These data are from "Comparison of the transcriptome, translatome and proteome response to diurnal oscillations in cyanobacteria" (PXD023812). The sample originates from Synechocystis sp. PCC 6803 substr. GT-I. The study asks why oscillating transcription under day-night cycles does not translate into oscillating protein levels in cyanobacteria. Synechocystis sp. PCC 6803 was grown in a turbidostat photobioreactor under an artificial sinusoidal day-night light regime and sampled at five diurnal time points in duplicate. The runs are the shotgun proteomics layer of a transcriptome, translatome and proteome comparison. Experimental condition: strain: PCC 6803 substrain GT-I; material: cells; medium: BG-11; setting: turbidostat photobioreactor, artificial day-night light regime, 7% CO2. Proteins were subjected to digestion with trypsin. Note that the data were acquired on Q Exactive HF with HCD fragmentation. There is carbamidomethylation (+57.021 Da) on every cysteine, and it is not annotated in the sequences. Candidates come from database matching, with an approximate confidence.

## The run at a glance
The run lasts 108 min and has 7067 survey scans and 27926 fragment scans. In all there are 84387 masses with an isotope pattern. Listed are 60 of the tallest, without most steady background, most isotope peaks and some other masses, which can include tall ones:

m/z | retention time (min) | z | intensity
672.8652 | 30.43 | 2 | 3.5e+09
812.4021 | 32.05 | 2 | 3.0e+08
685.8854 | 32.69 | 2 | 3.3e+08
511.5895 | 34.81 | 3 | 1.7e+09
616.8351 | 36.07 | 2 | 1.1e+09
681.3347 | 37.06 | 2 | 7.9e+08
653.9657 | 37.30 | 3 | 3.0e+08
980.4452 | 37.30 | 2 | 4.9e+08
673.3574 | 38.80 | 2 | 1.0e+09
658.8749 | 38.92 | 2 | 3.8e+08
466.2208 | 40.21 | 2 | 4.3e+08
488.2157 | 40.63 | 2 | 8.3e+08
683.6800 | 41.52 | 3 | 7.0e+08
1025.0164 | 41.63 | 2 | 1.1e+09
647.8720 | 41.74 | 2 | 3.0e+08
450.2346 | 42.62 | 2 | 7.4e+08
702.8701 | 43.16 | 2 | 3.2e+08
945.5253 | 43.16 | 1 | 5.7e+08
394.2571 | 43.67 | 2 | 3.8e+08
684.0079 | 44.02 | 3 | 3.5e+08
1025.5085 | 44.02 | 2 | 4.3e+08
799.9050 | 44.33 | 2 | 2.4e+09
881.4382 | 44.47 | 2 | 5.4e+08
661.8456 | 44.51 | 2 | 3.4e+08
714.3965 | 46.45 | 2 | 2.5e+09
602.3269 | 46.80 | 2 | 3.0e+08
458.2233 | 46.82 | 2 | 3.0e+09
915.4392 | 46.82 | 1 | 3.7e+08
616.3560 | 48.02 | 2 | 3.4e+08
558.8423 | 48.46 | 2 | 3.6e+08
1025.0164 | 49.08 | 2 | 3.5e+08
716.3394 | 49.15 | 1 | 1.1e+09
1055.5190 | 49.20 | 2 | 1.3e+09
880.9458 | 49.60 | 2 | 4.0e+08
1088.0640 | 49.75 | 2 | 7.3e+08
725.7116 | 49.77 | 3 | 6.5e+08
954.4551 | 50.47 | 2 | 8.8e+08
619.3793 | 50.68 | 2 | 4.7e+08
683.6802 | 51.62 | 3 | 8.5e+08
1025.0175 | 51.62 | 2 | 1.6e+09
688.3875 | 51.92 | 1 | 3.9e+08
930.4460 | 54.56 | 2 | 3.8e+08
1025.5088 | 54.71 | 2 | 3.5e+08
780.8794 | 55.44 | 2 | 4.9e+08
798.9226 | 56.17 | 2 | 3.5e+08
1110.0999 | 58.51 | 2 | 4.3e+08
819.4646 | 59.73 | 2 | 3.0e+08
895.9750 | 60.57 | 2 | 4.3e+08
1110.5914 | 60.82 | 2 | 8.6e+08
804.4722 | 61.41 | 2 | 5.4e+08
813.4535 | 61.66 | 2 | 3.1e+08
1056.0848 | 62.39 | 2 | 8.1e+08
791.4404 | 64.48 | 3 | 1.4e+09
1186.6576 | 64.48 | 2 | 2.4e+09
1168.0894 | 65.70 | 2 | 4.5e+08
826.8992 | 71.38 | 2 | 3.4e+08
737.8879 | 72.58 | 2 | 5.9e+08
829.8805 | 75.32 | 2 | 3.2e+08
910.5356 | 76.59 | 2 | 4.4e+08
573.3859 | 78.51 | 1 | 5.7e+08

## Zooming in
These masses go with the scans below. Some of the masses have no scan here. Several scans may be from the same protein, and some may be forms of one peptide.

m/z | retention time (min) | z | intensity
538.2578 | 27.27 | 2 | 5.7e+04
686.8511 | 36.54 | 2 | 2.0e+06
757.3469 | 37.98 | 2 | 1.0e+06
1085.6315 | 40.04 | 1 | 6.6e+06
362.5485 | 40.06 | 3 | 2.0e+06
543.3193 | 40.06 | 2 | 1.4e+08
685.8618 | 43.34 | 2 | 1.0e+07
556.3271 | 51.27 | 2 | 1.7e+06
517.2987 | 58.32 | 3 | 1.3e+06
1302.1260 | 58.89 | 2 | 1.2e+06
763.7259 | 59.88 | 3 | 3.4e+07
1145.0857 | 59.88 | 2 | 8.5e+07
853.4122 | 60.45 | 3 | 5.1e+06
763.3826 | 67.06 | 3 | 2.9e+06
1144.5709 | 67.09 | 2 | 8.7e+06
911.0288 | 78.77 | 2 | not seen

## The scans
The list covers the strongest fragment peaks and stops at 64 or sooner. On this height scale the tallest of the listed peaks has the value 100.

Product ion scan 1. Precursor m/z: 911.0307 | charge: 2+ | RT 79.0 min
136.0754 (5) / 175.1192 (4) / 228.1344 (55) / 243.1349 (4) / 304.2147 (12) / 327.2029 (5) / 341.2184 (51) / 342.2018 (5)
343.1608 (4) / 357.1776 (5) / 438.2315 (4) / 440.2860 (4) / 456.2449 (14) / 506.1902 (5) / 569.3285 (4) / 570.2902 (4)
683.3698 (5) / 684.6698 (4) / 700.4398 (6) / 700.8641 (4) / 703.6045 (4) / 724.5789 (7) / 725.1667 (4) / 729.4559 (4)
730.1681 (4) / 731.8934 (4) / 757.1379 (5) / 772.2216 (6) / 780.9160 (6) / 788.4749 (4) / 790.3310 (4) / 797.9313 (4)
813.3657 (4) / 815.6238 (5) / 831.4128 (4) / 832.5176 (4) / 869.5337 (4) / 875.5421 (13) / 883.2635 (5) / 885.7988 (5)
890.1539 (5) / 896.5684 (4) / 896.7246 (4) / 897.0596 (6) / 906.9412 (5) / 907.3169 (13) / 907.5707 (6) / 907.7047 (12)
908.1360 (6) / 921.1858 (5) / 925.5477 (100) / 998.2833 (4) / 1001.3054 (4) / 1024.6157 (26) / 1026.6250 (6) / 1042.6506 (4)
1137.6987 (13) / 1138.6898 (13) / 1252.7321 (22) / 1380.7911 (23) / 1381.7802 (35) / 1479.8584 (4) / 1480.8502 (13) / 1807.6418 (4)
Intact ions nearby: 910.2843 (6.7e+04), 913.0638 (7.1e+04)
Assignment: INLVQ(+0.98)DLVPILEQVAR
Estimated probability: 0.75
Other contenders: INLVQDLVPILEQVAR with an M+1 precursor (confidence 0.25)
Fragment matches under the best match: y1 175.1192 | b2 228.1344 | internal LE 243.1349 | internal NLV 327.2029 | b3 341.2184 | internal LVQ(+0.98) 342.2018 | internal EQV 357.1776 | b4 440.2860 | internal NLVQ(+0.98) 456.2449 | b5 569.3285 | y8 925.5477 | y9 1024.6157 | y10 1137.6987 | y11 1252.7321 | y12 1381.7802 | y13 1480.8502

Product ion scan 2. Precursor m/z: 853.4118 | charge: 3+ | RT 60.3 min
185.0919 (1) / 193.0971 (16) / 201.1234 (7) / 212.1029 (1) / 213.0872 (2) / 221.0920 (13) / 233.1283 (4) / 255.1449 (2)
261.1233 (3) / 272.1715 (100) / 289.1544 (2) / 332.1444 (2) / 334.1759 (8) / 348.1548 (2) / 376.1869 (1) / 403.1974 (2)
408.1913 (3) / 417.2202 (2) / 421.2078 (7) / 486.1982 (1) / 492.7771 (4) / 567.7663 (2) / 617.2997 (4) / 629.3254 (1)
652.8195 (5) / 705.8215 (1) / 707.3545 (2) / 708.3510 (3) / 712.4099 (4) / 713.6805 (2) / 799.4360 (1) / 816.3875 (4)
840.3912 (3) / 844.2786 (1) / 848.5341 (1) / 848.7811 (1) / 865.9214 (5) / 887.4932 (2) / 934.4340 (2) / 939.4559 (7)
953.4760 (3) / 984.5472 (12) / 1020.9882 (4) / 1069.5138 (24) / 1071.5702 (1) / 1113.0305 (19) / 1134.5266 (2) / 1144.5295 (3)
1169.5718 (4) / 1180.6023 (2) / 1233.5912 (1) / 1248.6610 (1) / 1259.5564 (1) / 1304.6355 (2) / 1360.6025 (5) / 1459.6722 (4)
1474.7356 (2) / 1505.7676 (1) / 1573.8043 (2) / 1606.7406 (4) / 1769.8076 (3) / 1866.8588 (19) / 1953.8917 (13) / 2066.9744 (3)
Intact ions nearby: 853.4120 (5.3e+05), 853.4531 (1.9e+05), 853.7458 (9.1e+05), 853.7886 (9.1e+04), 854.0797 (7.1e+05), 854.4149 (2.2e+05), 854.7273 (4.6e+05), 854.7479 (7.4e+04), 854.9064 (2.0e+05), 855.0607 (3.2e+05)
Assignment: GYISPYFVTDAERMEAVLEDPR
Estimated probability: 0.99
Fragment matches: internal SP 185.0919 | a2 193.0971 | internal IS 201.1234 | internal DP 213.0872 | b2 221.0920 | internal PY-CO 233.1283 | y2-NH3 255.1449 | internal PY 261.1233 | y2 272.1715 | b3 334.1759 | internal SPY 348.1548 | b4-H2O 403.1974 | internal PYF 408.1913 | b4 421.2078 | y5 629.3254 | y12++ 708.3510 | y7 799.4360 | y14++ 816.3875 | y15++ 865.9214 | y16++ 939.4559 | y17++ 1020.9882 | y18++ 1069.5138 | y19++ 1113.0305 | y20++ 1169.5718

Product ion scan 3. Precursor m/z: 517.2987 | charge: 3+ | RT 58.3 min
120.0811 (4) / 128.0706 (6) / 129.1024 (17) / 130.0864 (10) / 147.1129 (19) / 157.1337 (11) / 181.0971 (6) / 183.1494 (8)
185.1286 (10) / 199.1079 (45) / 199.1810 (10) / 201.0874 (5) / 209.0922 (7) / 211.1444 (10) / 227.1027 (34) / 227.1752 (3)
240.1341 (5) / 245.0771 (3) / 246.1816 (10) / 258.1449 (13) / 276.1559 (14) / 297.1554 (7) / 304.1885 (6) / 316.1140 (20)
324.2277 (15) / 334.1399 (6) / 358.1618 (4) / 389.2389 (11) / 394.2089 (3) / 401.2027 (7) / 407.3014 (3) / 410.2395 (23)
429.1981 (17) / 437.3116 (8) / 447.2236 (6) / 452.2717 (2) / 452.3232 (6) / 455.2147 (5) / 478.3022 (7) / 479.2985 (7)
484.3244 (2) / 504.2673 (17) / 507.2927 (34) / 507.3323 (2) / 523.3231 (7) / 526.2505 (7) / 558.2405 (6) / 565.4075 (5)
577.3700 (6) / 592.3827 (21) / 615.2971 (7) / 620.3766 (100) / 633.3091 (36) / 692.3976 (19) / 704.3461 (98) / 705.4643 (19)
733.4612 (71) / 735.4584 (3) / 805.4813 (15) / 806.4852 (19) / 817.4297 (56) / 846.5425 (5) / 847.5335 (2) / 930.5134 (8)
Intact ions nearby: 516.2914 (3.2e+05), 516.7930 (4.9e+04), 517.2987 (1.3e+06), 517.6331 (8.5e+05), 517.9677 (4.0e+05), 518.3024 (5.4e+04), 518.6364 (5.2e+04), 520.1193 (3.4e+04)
Assignment: (-17.03)-QGKPLLIIAEDIEK
Estimated probability: 0.99
Fragment matches: y1-H2O 129.1024 | y1-NH3 130.0864 | y1 147.1129 | internal IA-CO 157.1337 | internal PL-CO 183.1494 | internal IA 185.1286 | internal LL-CO 199.1810 | internal AE 201.0874 | internal PL 211.1444 | internal LL 227.1752 | internal ED 245.0771 | y2-H2O 258.1449 | y2 276.1559 | b3 297.1554 | internal AED 316.1140 | internal PLL 324.2277 | internal EDI 358.1618 | y3 389.2389 | b4 394.2089 | internal IAED 429.1981 | internal PLLI 437.3116 | internal KPLL 452.3232 | a5 479.2985 | y4 504.2673 | b5 507.2927 | a6 592.3827 | y5-H2O 615.2971 | b6 620.3766 | y5 633.3091 | y6 704.3461 | a7 705.4643 | b7 733.4612 | y7 817.4297 | b8 846.5425 | y8 930.5134

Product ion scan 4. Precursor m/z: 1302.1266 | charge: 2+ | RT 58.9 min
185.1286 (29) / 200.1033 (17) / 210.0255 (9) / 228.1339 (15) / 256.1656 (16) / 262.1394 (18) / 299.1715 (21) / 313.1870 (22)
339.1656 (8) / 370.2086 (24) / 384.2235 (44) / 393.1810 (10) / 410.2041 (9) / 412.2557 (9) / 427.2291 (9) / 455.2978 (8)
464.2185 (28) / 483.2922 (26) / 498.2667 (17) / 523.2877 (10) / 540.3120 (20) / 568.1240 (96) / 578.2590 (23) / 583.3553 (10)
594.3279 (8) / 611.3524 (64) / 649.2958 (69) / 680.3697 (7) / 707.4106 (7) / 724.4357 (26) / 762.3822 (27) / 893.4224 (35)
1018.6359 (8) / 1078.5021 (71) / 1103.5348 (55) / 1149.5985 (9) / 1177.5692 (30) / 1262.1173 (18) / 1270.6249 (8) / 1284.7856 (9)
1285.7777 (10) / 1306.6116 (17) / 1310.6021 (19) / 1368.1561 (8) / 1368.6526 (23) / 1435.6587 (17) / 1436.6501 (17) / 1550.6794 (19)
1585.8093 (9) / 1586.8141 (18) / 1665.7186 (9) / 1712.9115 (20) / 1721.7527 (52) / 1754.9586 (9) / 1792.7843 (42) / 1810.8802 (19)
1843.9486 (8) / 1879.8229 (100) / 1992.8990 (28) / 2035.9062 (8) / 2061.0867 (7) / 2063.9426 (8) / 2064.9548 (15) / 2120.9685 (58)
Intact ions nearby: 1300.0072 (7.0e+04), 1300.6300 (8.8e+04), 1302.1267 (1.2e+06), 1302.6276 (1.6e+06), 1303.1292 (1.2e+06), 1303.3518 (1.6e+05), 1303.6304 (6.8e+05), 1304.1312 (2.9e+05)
Assignment: AIAQVGAISAGNDEEVGQMIANAMDK
Estimated probability: 0.99
Fragment matches: b2 185.1286 | internal AQ 200.1033 | internal QV 228.1339 | b3 256.1656 | y2 262.1394 | internal AQV 299.1715 | internal IAQ 313.1870 | internal IANA 370.2086 | b4 384.2235 | y3 393.1810 | internal IAQV 412.2557 | a5 455.2978 | y4 464.2185 | b5 483.2922 | b6-NH3 523.2877 | b6 540.3120 | y5 578.2590 | a7 583.3553 | b7-NH3 594.3279 | b7 611.3524 | y6 649.2958 | b8-NH3 707.4106 | b8 724.4357 | y7 762.3822 | y8 893.4224 | y10 1078.5021 | y11 1177.5692 | y12 1306.6116 | y13 1435.6587 | y13 M+1 1436.6501 | y14 1550.6794 | y16 1721.7527 | y17 1792.7843 | y18 1879.8229 | y19 1992.8990 | y20 2063.9426 | y20 M+1 2064.9548 | y21 2120.9685

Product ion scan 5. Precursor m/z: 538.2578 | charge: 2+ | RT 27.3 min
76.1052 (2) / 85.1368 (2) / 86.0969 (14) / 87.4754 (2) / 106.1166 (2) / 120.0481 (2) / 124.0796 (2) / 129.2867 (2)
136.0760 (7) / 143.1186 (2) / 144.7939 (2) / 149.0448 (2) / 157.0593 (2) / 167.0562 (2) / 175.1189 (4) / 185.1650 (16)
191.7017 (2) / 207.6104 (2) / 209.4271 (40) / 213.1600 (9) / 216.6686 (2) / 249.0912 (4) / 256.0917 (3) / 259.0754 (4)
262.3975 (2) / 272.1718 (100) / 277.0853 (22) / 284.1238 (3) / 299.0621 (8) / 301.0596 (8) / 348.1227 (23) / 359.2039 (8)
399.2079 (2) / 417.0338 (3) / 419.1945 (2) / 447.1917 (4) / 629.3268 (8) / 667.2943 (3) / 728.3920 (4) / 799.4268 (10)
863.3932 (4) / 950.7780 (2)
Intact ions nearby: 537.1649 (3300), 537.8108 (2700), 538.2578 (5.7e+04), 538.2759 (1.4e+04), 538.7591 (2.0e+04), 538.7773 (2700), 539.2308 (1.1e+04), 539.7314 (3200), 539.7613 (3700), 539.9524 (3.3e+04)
Relative to scan 2, the neutral mass is about 1482.71 Da lighter. Shared peaks include that scan's y2, y5 and y7.
Assignment: M(+15.99)EAVLEDPR
Estimated probability: 0.99
Fragment matches: immonium L/I 86.0969 | a1 120.0481 | y1 175.1189 | internal VL-CO 185.1650 | internal VL 213.1600 | a2 249.0912 | b2-H2O 259.0754 | y2 272.1718 | b2 277.0853 | b3-CH4SO 284.1238 | b3 348.1227 | a4 419.1945 | b4 447.1917 | y5 629.3268 | y6 728.3920 | y7 799.4268

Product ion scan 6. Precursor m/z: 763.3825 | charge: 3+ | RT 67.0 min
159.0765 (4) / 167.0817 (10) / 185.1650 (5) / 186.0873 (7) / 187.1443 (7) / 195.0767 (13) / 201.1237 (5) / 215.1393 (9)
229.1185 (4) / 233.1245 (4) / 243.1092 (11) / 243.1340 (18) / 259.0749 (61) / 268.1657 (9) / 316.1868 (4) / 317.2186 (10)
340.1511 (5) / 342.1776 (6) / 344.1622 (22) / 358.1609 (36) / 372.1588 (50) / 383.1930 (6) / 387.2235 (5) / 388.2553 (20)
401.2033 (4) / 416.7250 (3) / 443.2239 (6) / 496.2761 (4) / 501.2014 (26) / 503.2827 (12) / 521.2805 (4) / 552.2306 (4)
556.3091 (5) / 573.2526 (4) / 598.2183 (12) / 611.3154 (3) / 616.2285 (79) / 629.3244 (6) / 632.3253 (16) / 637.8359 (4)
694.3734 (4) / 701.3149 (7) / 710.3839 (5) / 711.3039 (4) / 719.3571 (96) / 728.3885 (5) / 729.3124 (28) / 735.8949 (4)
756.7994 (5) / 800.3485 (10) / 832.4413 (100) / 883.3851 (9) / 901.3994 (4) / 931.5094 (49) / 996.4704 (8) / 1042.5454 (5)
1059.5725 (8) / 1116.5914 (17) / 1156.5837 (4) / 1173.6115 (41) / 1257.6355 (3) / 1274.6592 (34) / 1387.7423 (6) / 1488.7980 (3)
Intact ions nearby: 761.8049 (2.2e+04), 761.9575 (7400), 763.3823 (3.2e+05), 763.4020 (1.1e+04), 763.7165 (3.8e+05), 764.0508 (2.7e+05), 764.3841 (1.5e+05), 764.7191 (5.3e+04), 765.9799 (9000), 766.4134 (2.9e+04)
Assignment: (-17.03)-QM(+15.99)LEDIATLTGGQVISEDAGLK
Estimated probability: 0.99
Fragment matches: internal TG 159.0765 | internal GQ 186.0873 | internal TL-CO 187.1443 | b2-CH4SO 195.0767 | internal IS 201.1237 | internal TL 215.1393 | internal DI 229.1185 | internal GGQ 243.1092 | internal LE 243.1340 | b2 259.0749 | internal TLT 316.1868 | y3 317.2186 | internal LED-H2O 340.1511 | internal GGQV 342.1776 | a3 344.1622 | internal LED 358.1609 | b3 372.1588 | internal ATLT 387.2235 | y4 388.2553 | internal DIAT 401.2033 | y8++ 416.7250 | b4 501.2014 | y5 503.2827 | y10-H2O++ 521.2805 | b5-CH4SO 552.2306 | b5-H2O 598.2183 | b5 616.2285 | y13-NH3++ 629.3244 | y6 632.3253 | y13++ 637.8359 | y14++ 694.3734 | a6 701.3149 | b6-H2O 711.3039 | y7 719.3571 | b6 729.3124 | y15-H2O++ 735.8949 | b7 800.3485 | y8 832.4413 | b8-H2O 883.3851 | b8 901.3994 | y9 931.5094 | b9-H2O 996.4704 | y10-NH3 1042.5454 | y10 1059.5725 | y11 1116.5914 | y12-NH3 1156.5837 | y12 1173.6115 | y13-NH3 1257.6355 | y13 1274.6592 | y14 1387.7423 | y15 1488.7980

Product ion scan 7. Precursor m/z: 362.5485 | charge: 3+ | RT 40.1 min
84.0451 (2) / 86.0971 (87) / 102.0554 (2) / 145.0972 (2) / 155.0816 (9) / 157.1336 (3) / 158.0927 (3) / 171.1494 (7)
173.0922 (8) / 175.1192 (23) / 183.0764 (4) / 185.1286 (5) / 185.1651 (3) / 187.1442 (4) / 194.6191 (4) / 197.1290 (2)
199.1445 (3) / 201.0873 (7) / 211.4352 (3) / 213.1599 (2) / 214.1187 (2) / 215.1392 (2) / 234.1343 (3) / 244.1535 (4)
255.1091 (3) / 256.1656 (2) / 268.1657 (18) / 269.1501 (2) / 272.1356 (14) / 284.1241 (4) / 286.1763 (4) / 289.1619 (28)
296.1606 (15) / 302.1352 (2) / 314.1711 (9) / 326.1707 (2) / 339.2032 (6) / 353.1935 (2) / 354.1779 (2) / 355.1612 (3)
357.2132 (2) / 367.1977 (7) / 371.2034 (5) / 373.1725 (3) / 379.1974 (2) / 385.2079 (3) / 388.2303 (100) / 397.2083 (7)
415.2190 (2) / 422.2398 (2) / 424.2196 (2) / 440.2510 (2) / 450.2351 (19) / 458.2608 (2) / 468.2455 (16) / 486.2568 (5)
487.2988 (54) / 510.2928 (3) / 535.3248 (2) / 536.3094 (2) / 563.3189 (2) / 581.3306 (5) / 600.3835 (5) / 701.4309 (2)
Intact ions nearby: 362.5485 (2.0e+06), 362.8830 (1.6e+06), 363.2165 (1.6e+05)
Assignment: EALATLVVNR
Estimated probability: 0.99
Fragment matches: immonium E-H2O 84.0451 | immonium L/I 86.0971 | a1 102.0554 | internal AL-CO 157.1336 | y1-NH3 158.0927 | internal VV-CO 171.1494 | a2 173.0922 | y1 175.1192 | b2-H2O 183.0764 | internal AL 185.1286 | internal LV-CO 185.1651 | internal TL-CO 187.1442 | y3++ 194.6191 | internal TL-H2O 197.1290 | internal VV 199.1445 | b2 201.0873 | internal LV 213.1599 | internal VN 214.1187 | internal TL 215.1392 | y4++ 244.1535 | internal ALA 256.1656 | y2-NH3 272.1356 | a3 286.1763 | y2 289.1619 | b3-H2O 296.1606 | b3 314.1711 | a4 357.2132 | b4-H2O 367.1977 | y3-NH3 371.2034 | b4 385.2079 | y3 388.2303 | a5 458.2608 | b5-H2O 468.2455 | b5 486.2568 | y4 487.2988 | b6-H2O 581.3306 | y5 600.3835 | y6 701.4309

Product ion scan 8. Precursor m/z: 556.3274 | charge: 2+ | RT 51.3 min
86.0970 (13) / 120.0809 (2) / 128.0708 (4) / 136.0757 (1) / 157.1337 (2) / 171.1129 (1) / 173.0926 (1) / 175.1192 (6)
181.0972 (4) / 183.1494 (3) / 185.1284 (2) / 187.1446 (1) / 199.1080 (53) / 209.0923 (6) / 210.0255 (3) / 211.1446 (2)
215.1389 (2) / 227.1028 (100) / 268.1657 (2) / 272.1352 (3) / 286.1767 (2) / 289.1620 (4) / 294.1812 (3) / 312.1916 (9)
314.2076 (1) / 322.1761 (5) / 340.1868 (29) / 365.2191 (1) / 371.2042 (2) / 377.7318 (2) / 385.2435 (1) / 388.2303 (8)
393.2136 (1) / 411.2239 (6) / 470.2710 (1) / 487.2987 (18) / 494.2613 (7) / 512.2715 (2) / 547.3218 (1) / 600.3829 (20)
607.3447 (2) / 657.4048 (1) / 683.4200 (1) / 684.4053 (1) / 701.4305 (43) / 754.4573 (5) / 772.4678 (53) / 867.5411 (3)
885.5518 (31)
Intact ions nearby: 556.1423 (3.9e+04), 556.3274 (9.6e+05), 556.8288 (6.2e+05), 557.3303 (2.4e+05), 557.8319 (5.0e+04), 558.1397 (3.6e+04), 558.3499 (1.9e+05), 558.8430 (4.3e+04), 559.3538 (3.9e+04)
Against scan 7, this peptide measures about 26.02 Da heavier. The peaks in common include that scan's y1, y2, y3, y4, y5 and y6. Moved by the same mass: that scan's b2 to 227.1028, b3 to 340.1868, b4 to 411.2239, b5 to 512.2715.
Assignment: (+26.02)-EALATLVVNR
Estimated probability: 0.80
Other contenders: anything else (confidence 0.20)
Fragment matches: immonium L/I 86.0970 | a1 128.0708 | internal AL-CO 157.1337 | internal AT 173.0926 | y1 175.1192 | internal AL 185.1284 | internal TL-CO 187.1446 | a2 199.1080 | b2-H2O 209.0923 | internal TL 215.1389 | b2 227.1028 | internal LAT-H2O 268.1657 | y2-NH3 272.1352 | internal LAT 286.1767 | y2 289.1620 | a3 312.1916 | internal TLV 314.2076 | b3-H2O 322.1761 | b3 340.1868 | y3-NH3 371.2042 | y7-H2O++ 377.7318 | internal ATLV 385.2435 | y3 388.2303 | b4-H2O 393.2136 | b4 411.2239 | y4-NH3 470.2710 | y4 487.2987 | b5-H2O 494.2613 | b5 512.2715 | precursor-H2O++ 547.3218 | y5 600.3829 | b6-H2O 607.3447 | y6-H2O 683.4200 | y6-NH3 684.4053 | y6 701.4305 | y7-H2O 754.4573 | y7 772.4678 | y8-H2O 867.5411 | y8 885.5518

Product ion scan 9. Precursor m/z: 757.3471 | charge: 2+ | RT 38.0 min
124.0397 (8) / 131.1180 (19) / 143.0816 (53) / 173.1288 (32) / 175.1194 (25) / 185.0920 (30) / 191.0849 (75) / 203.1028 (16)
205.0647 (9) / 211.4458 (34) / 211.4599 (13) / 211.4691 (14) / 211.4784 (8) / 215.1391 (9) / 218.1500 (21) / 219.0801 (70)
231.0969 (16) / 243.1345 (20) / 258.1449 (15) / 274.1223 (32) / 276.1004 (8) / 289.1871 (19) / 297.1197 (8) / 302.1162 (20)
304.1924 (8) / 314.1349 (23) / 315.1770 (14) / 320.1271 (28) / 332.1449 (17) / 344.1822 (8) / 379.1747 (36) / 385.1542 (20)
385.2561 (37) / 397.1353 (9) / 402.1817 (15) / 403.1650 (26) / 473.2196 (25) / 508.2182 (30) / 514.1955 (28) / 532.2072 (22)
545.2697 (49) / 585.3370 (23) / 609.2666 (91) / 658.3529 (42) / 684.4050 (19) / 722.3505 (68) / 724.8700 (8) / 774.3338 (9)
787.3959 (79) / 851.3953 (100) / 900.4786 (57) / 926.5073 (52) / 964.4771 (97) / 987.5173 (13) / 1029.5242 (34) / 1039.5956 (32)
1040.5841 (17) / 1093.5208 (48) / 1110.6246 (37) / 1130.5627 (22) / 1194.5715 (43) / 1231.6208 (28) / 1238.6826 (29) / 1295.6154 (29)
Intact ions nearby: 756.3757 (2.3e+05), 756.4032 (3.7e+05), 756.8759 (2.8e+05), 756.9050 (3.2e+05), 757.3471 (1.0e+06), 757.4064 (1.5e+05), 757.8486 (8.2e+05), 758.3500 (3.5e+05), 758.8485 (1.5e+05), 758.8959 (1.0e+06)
Assignment: SMTTELEITEGM(+15.99)R
Estimated probability: 0.99
Fragment matches: y1 175.1194 | internal TT-H2O 185.0920 | a2 191.0849 | internal TT 203.1028 | internal GM(+15.99) 205.0647 | internal IT 215.1391 | b2 219.0801 | internal TE 231.0969 | internal EL 243.1345 | b3-H2O 302.1162 | internal TTE-H2O 314.1349 | y3-CH4SO 315.1770 | b3 320.1271 | internal TTE 332.1449 | internal TEL 344.1822 | y3 379.1747 | b4-H2O 403.1650 | y4 508.2182 | b5-H2O 532.2072 | y5-CH4SO 545.2697 | y5 609.2666 | y6-CH4SO 658.3529 | y6 722.3505 | b7-H2O 774.3338 | y7-CH4SO 787.3959 | y7 851.3953 | y8-CH4SO 900.4786 | y8 964.4771 | y9-CH4SO 1029.5242 | y9 1093.5208 | y10-CH4SO 1130.5627 | y10 1194.5715 | y11-CH4SO 1231.6208 | y11 1295.6154

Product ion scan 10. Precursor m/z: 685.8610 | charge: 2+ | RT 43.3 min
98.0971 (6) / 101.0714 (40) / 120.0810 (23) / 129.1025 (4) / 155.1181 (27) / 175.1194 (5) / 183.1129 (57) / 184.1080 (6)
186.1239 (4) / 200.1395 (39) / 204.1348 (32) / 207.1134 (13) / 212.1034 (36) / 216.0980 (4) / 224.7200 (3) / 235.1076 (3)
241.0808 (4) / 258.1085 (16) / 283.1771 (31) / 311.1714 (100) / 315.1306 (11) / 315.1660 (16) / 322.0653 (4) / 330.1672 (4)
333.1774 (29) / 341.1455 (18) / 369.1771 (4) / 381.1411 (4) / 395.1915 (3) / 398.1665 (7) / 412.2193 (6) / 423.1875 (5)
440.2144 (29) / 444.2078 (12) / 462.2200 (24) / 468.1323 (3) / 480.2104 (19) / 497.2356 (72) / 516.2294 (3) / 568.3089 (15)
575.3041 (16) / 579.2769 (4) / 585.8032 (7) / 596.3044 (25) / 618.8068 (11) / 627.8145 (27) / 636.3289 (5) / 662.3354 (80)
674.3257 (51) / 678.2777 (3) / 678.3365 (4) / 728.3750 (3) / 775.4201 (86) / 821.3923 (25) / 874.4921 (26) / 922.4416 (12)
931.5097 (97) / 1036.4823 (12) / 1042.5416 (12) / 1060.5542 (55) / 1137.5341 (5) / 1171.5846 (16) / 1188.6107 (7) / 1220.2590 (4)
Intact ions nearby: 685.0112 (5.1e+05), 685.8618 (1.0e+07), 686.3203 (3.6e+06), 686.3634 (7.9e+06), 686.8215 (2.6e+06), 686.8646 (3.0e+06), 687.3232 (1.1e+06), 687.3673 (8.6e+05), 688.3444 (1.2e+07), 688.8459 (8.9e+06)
Assignment: (+26.02)-VGQEGVISLEEGK
Estimated probability: 0.75
Other contenders: anything else (confidence 0.25)
Fragment matches: a1 98.0971 | immonium Q 101.0714 | y1-H2O 129.1025 | a2 155.1181 | b2 183.1129 | y2-H2O 186.1239 | y2 204.1348 | internal QE 258.1085 | a3 283.1771 | b3 311.1714 | internal GQE 315.1306 | y3-H2O 315.1660 | internal SLE 330.1672 | y3 333.1774 | a4 412.2193 | b4-NH3 423.1875 | b4 440.2144 | y4-H2O 444.2078 | y4 462.2200 | b5-NH3 480.2104 | b5 497.2356 | a6 568.3089 | y5 575.3041 | b6-NH3 579.2769 | y11-H2O++ 585.8032 | b6 596.3044 | y6 662.3354 | y7 775.4201 | y8 874.4921 | y9 931.5097 | y10-H2O 1042.5416 | y10 1060.5542 | y11-NH3 1171.5846 | y11 1188.6107

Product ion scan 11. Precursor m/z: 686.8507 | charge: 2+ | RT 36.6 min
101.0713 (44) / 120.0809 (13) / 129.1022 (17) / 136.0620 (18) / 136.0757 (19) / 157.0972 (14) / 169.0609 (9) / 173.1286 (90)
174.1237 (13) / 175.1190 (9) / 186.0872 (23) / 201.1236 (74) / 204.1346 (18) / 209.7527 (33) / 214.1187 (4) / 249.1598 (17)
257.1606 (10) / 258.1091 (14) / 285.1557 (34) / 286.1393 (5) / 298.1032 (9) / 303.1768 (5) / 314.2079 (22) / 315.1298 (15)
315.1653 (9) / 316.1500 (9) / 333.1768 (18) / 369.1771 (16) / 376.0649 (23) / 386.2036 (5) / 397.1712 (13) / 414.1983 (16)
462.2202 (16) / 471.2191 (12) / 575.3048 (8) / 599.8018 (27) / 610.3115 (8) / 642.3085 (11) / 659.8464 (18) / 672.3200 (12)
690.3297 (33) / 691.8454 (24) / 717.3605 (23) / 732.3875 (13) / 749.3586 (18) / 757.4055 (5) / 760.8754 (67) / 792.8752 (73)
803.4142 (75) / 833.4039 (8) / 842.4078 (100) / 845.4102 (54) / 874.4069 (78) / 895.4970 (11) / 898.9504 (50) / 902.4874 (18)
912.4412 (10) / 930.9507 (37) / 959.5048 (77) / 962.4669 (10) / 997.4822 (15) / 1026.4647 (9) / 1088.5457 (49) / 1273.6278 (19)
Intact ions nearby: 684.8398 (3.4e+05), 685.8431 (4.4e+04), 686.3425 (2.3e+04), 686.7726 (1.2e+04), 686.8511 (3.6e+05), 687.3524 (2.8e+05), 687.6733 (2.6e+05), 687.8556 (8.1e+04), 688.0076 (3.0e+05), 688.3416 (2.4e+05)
Assignment: VGQEGVIS(+27.99)LEEGK
Estimated probability: 0.90
Fragment matches: immonium Q 101.0713 | a2 129.1022 | b2 157.0972 | y2 204.1346 | a3 257.1606 | b3 285.1557 | internal EGV 286.1393 | internal GQE 315.1298 | y3-H2O 315.1653 | y3-NH3 316.1500 | y3 333.1768 | a4 386.2036 | b4-NH3 397.1712 | b4 414.1983 | y4 462.2202 | b5 471.2191 | y5 575.3048 | y11-H2O++ 599.8018 | y6-H2O 672.3200 | y6 690.3297 | y7 803.4142 | y8 902.4874 | y9 959.5048 | y10 1088.5457 | y12 1273.6278

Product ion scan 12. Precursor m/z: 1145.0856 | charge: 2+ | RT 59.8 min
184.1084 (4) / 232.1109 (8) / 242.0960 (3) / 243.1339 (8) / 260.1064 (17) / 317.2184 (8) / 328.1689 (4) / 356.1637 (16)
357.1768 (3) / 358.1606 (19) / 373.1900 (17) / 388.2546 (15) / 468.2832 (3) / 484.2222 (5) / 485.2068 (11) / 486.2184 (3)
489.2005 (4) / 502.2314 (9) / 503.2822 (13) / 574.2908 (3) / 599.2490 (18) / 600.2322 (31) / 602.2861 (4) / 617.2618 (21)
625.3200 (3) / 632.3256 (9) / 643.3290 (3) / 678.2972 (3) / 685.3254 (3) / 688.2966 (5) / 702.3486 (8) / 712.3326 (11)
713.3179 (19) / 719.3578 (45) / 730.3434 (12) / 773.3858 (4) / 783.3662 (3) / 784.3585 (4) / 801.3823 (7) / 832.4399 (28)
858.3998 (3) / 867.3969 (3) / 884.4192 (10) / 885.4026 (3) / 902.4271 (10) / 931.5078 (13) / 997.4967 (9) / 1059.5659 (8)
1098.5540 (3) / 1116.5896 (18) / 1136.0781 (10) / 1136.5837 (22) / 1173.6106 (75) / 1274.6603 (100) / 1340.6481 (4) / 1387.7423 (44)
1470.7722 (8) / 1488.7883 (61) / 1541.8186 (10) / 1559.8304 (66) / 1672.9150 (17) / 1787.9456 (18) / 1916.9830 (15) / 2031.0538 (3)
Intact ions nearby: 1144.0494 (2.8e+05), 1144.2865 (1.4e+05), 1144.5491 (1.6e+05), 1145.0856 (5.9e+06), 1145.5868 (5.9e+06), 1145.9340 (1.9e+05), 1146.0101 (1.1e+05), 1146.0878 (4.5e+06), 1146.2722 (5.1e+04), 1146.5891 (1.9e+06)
Compared with scan 6, this peptide measures about 1.03 Da heavier. The peaks in common include scan 6's y8, y9, y10, y11, y12, y13, y14 and y15. Moved by the same mass: scan 6's b2 to 260.1064, b3 to 373.1900, b4 to 502.2314, b5 to 617.2618, b6 to 730.3434.
Assignment: QMLEDIATLTGGQVISEDAGLK
Estimated probability: 0.99
Fragment matches: a2 232.1109 | b2-H2O 242.0960 | internal LE 243.1339 | b2 260.1064 | y3 317.2184 | b3-NH3 356.1637 | internal DAGL 357.1768 | internal LED 358.1606 | b3 373.1900 | y4 388.2546 | b4-H2O 484.2222 | b4-NH3 485.2068 | internal MLED 489.2005 | b4 502.2314 | y5 503.2822 | b5-H2O 599.2490 | b5-NH3 600.2322 | b5 617.2618 | y6 632.3256 | a6 702.3486 | b6-H2O 712.3326 | b6-NH3 713.3179 | y7 719.3578 | b6 730.3434 | a7 773.3858 | b7-H2O 783.3662 | b7-NH3 784.3585 | b7 801.3823 | y8 832.4399 | b8-H2O 884.4192 | b8-NH3 885.4026 | b8 902.4271 | y9 931.5078 | b9-H2O 997.4967 | y10 1059.5659 | b10-H2O 1098.5540 | y11 1116.5896 | precursor-H2O++ 1136.0781 | precursor-H2O++ M+1 1136.5837 | y12 1173.6106 | y13 1274.6603 | b13-H2O 1340.6481 | y14 1387.7423 | y15-H2O 1470.7722 | y15 1488.7883 | y16-H2O 1541.8186 | y16 1559.8304 | y17 1672.9150 | y18 1787.9456 | y19 1916.9830

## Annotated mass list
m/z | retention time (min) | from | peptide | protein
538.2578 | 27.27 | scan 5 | M(+15.99)EAVLEDPR | groEL1
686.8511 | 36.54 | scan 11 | VGQEGVIS(+27.99)LEEGK | groEL1
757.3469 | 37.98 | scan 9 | SMTTELEITEGM(+15.99)R | groEL1
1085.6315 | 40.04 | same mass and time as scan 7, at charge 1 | EALATLVVNR | groEL1
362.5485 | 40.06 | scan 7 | EALATLVVNR | groEL1
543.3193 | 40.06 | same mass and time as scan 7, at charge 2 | EALATLVVNR | groEL1
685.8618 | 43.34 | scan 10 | (+26.02)-VGQEGVISLEEGK (uncertain) | groEL1, if the peptide is right
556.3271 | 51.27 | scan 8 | (+26.02)-EALATLVVNR (uncertain) | groEL1, if the peptide is right
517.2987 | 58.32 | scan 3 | (-17.03)-QGKPLLIIAEDIEK | groEL1
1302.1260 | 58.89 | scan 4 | AIAQVGAISAGNDEEVGQMIANAMDK | groEL1
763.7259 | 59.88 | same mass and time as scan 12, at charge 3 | QMLEDIATLTGGQVISEDAGLK | groEL1
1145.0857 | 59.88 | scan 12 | QMLEDIATLTGGQVISEDAGLK | groEL1
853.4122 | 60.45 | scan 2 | GYISPYFVTDAERMEAVLEDPR | groEL1
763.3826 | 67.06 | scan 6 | (-17.03)-QM(+15.99)LEDIATLTGGQVISEDAGLK | groEL1
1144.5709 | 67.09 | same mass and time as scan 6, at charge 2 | (-17.03)-QM(+15.99)LEDIATLTGGQVISEDAGLK | groEL1
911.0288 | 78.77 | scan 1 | INLVQ(+0.98)DLVPILEQVAR (uncertain) | groEL1

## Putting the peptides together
- Scans 1, 2, 3, 4, 5, 6, 7, 9, 11 and 12: 9 peptides of Chaperonin GroEL 1 (groEL1, Q05972). These scans cover residues 142-193, 197-218, 226-265 and 286-307 of its 541 residues. Scans 8 and 10 may belong here too.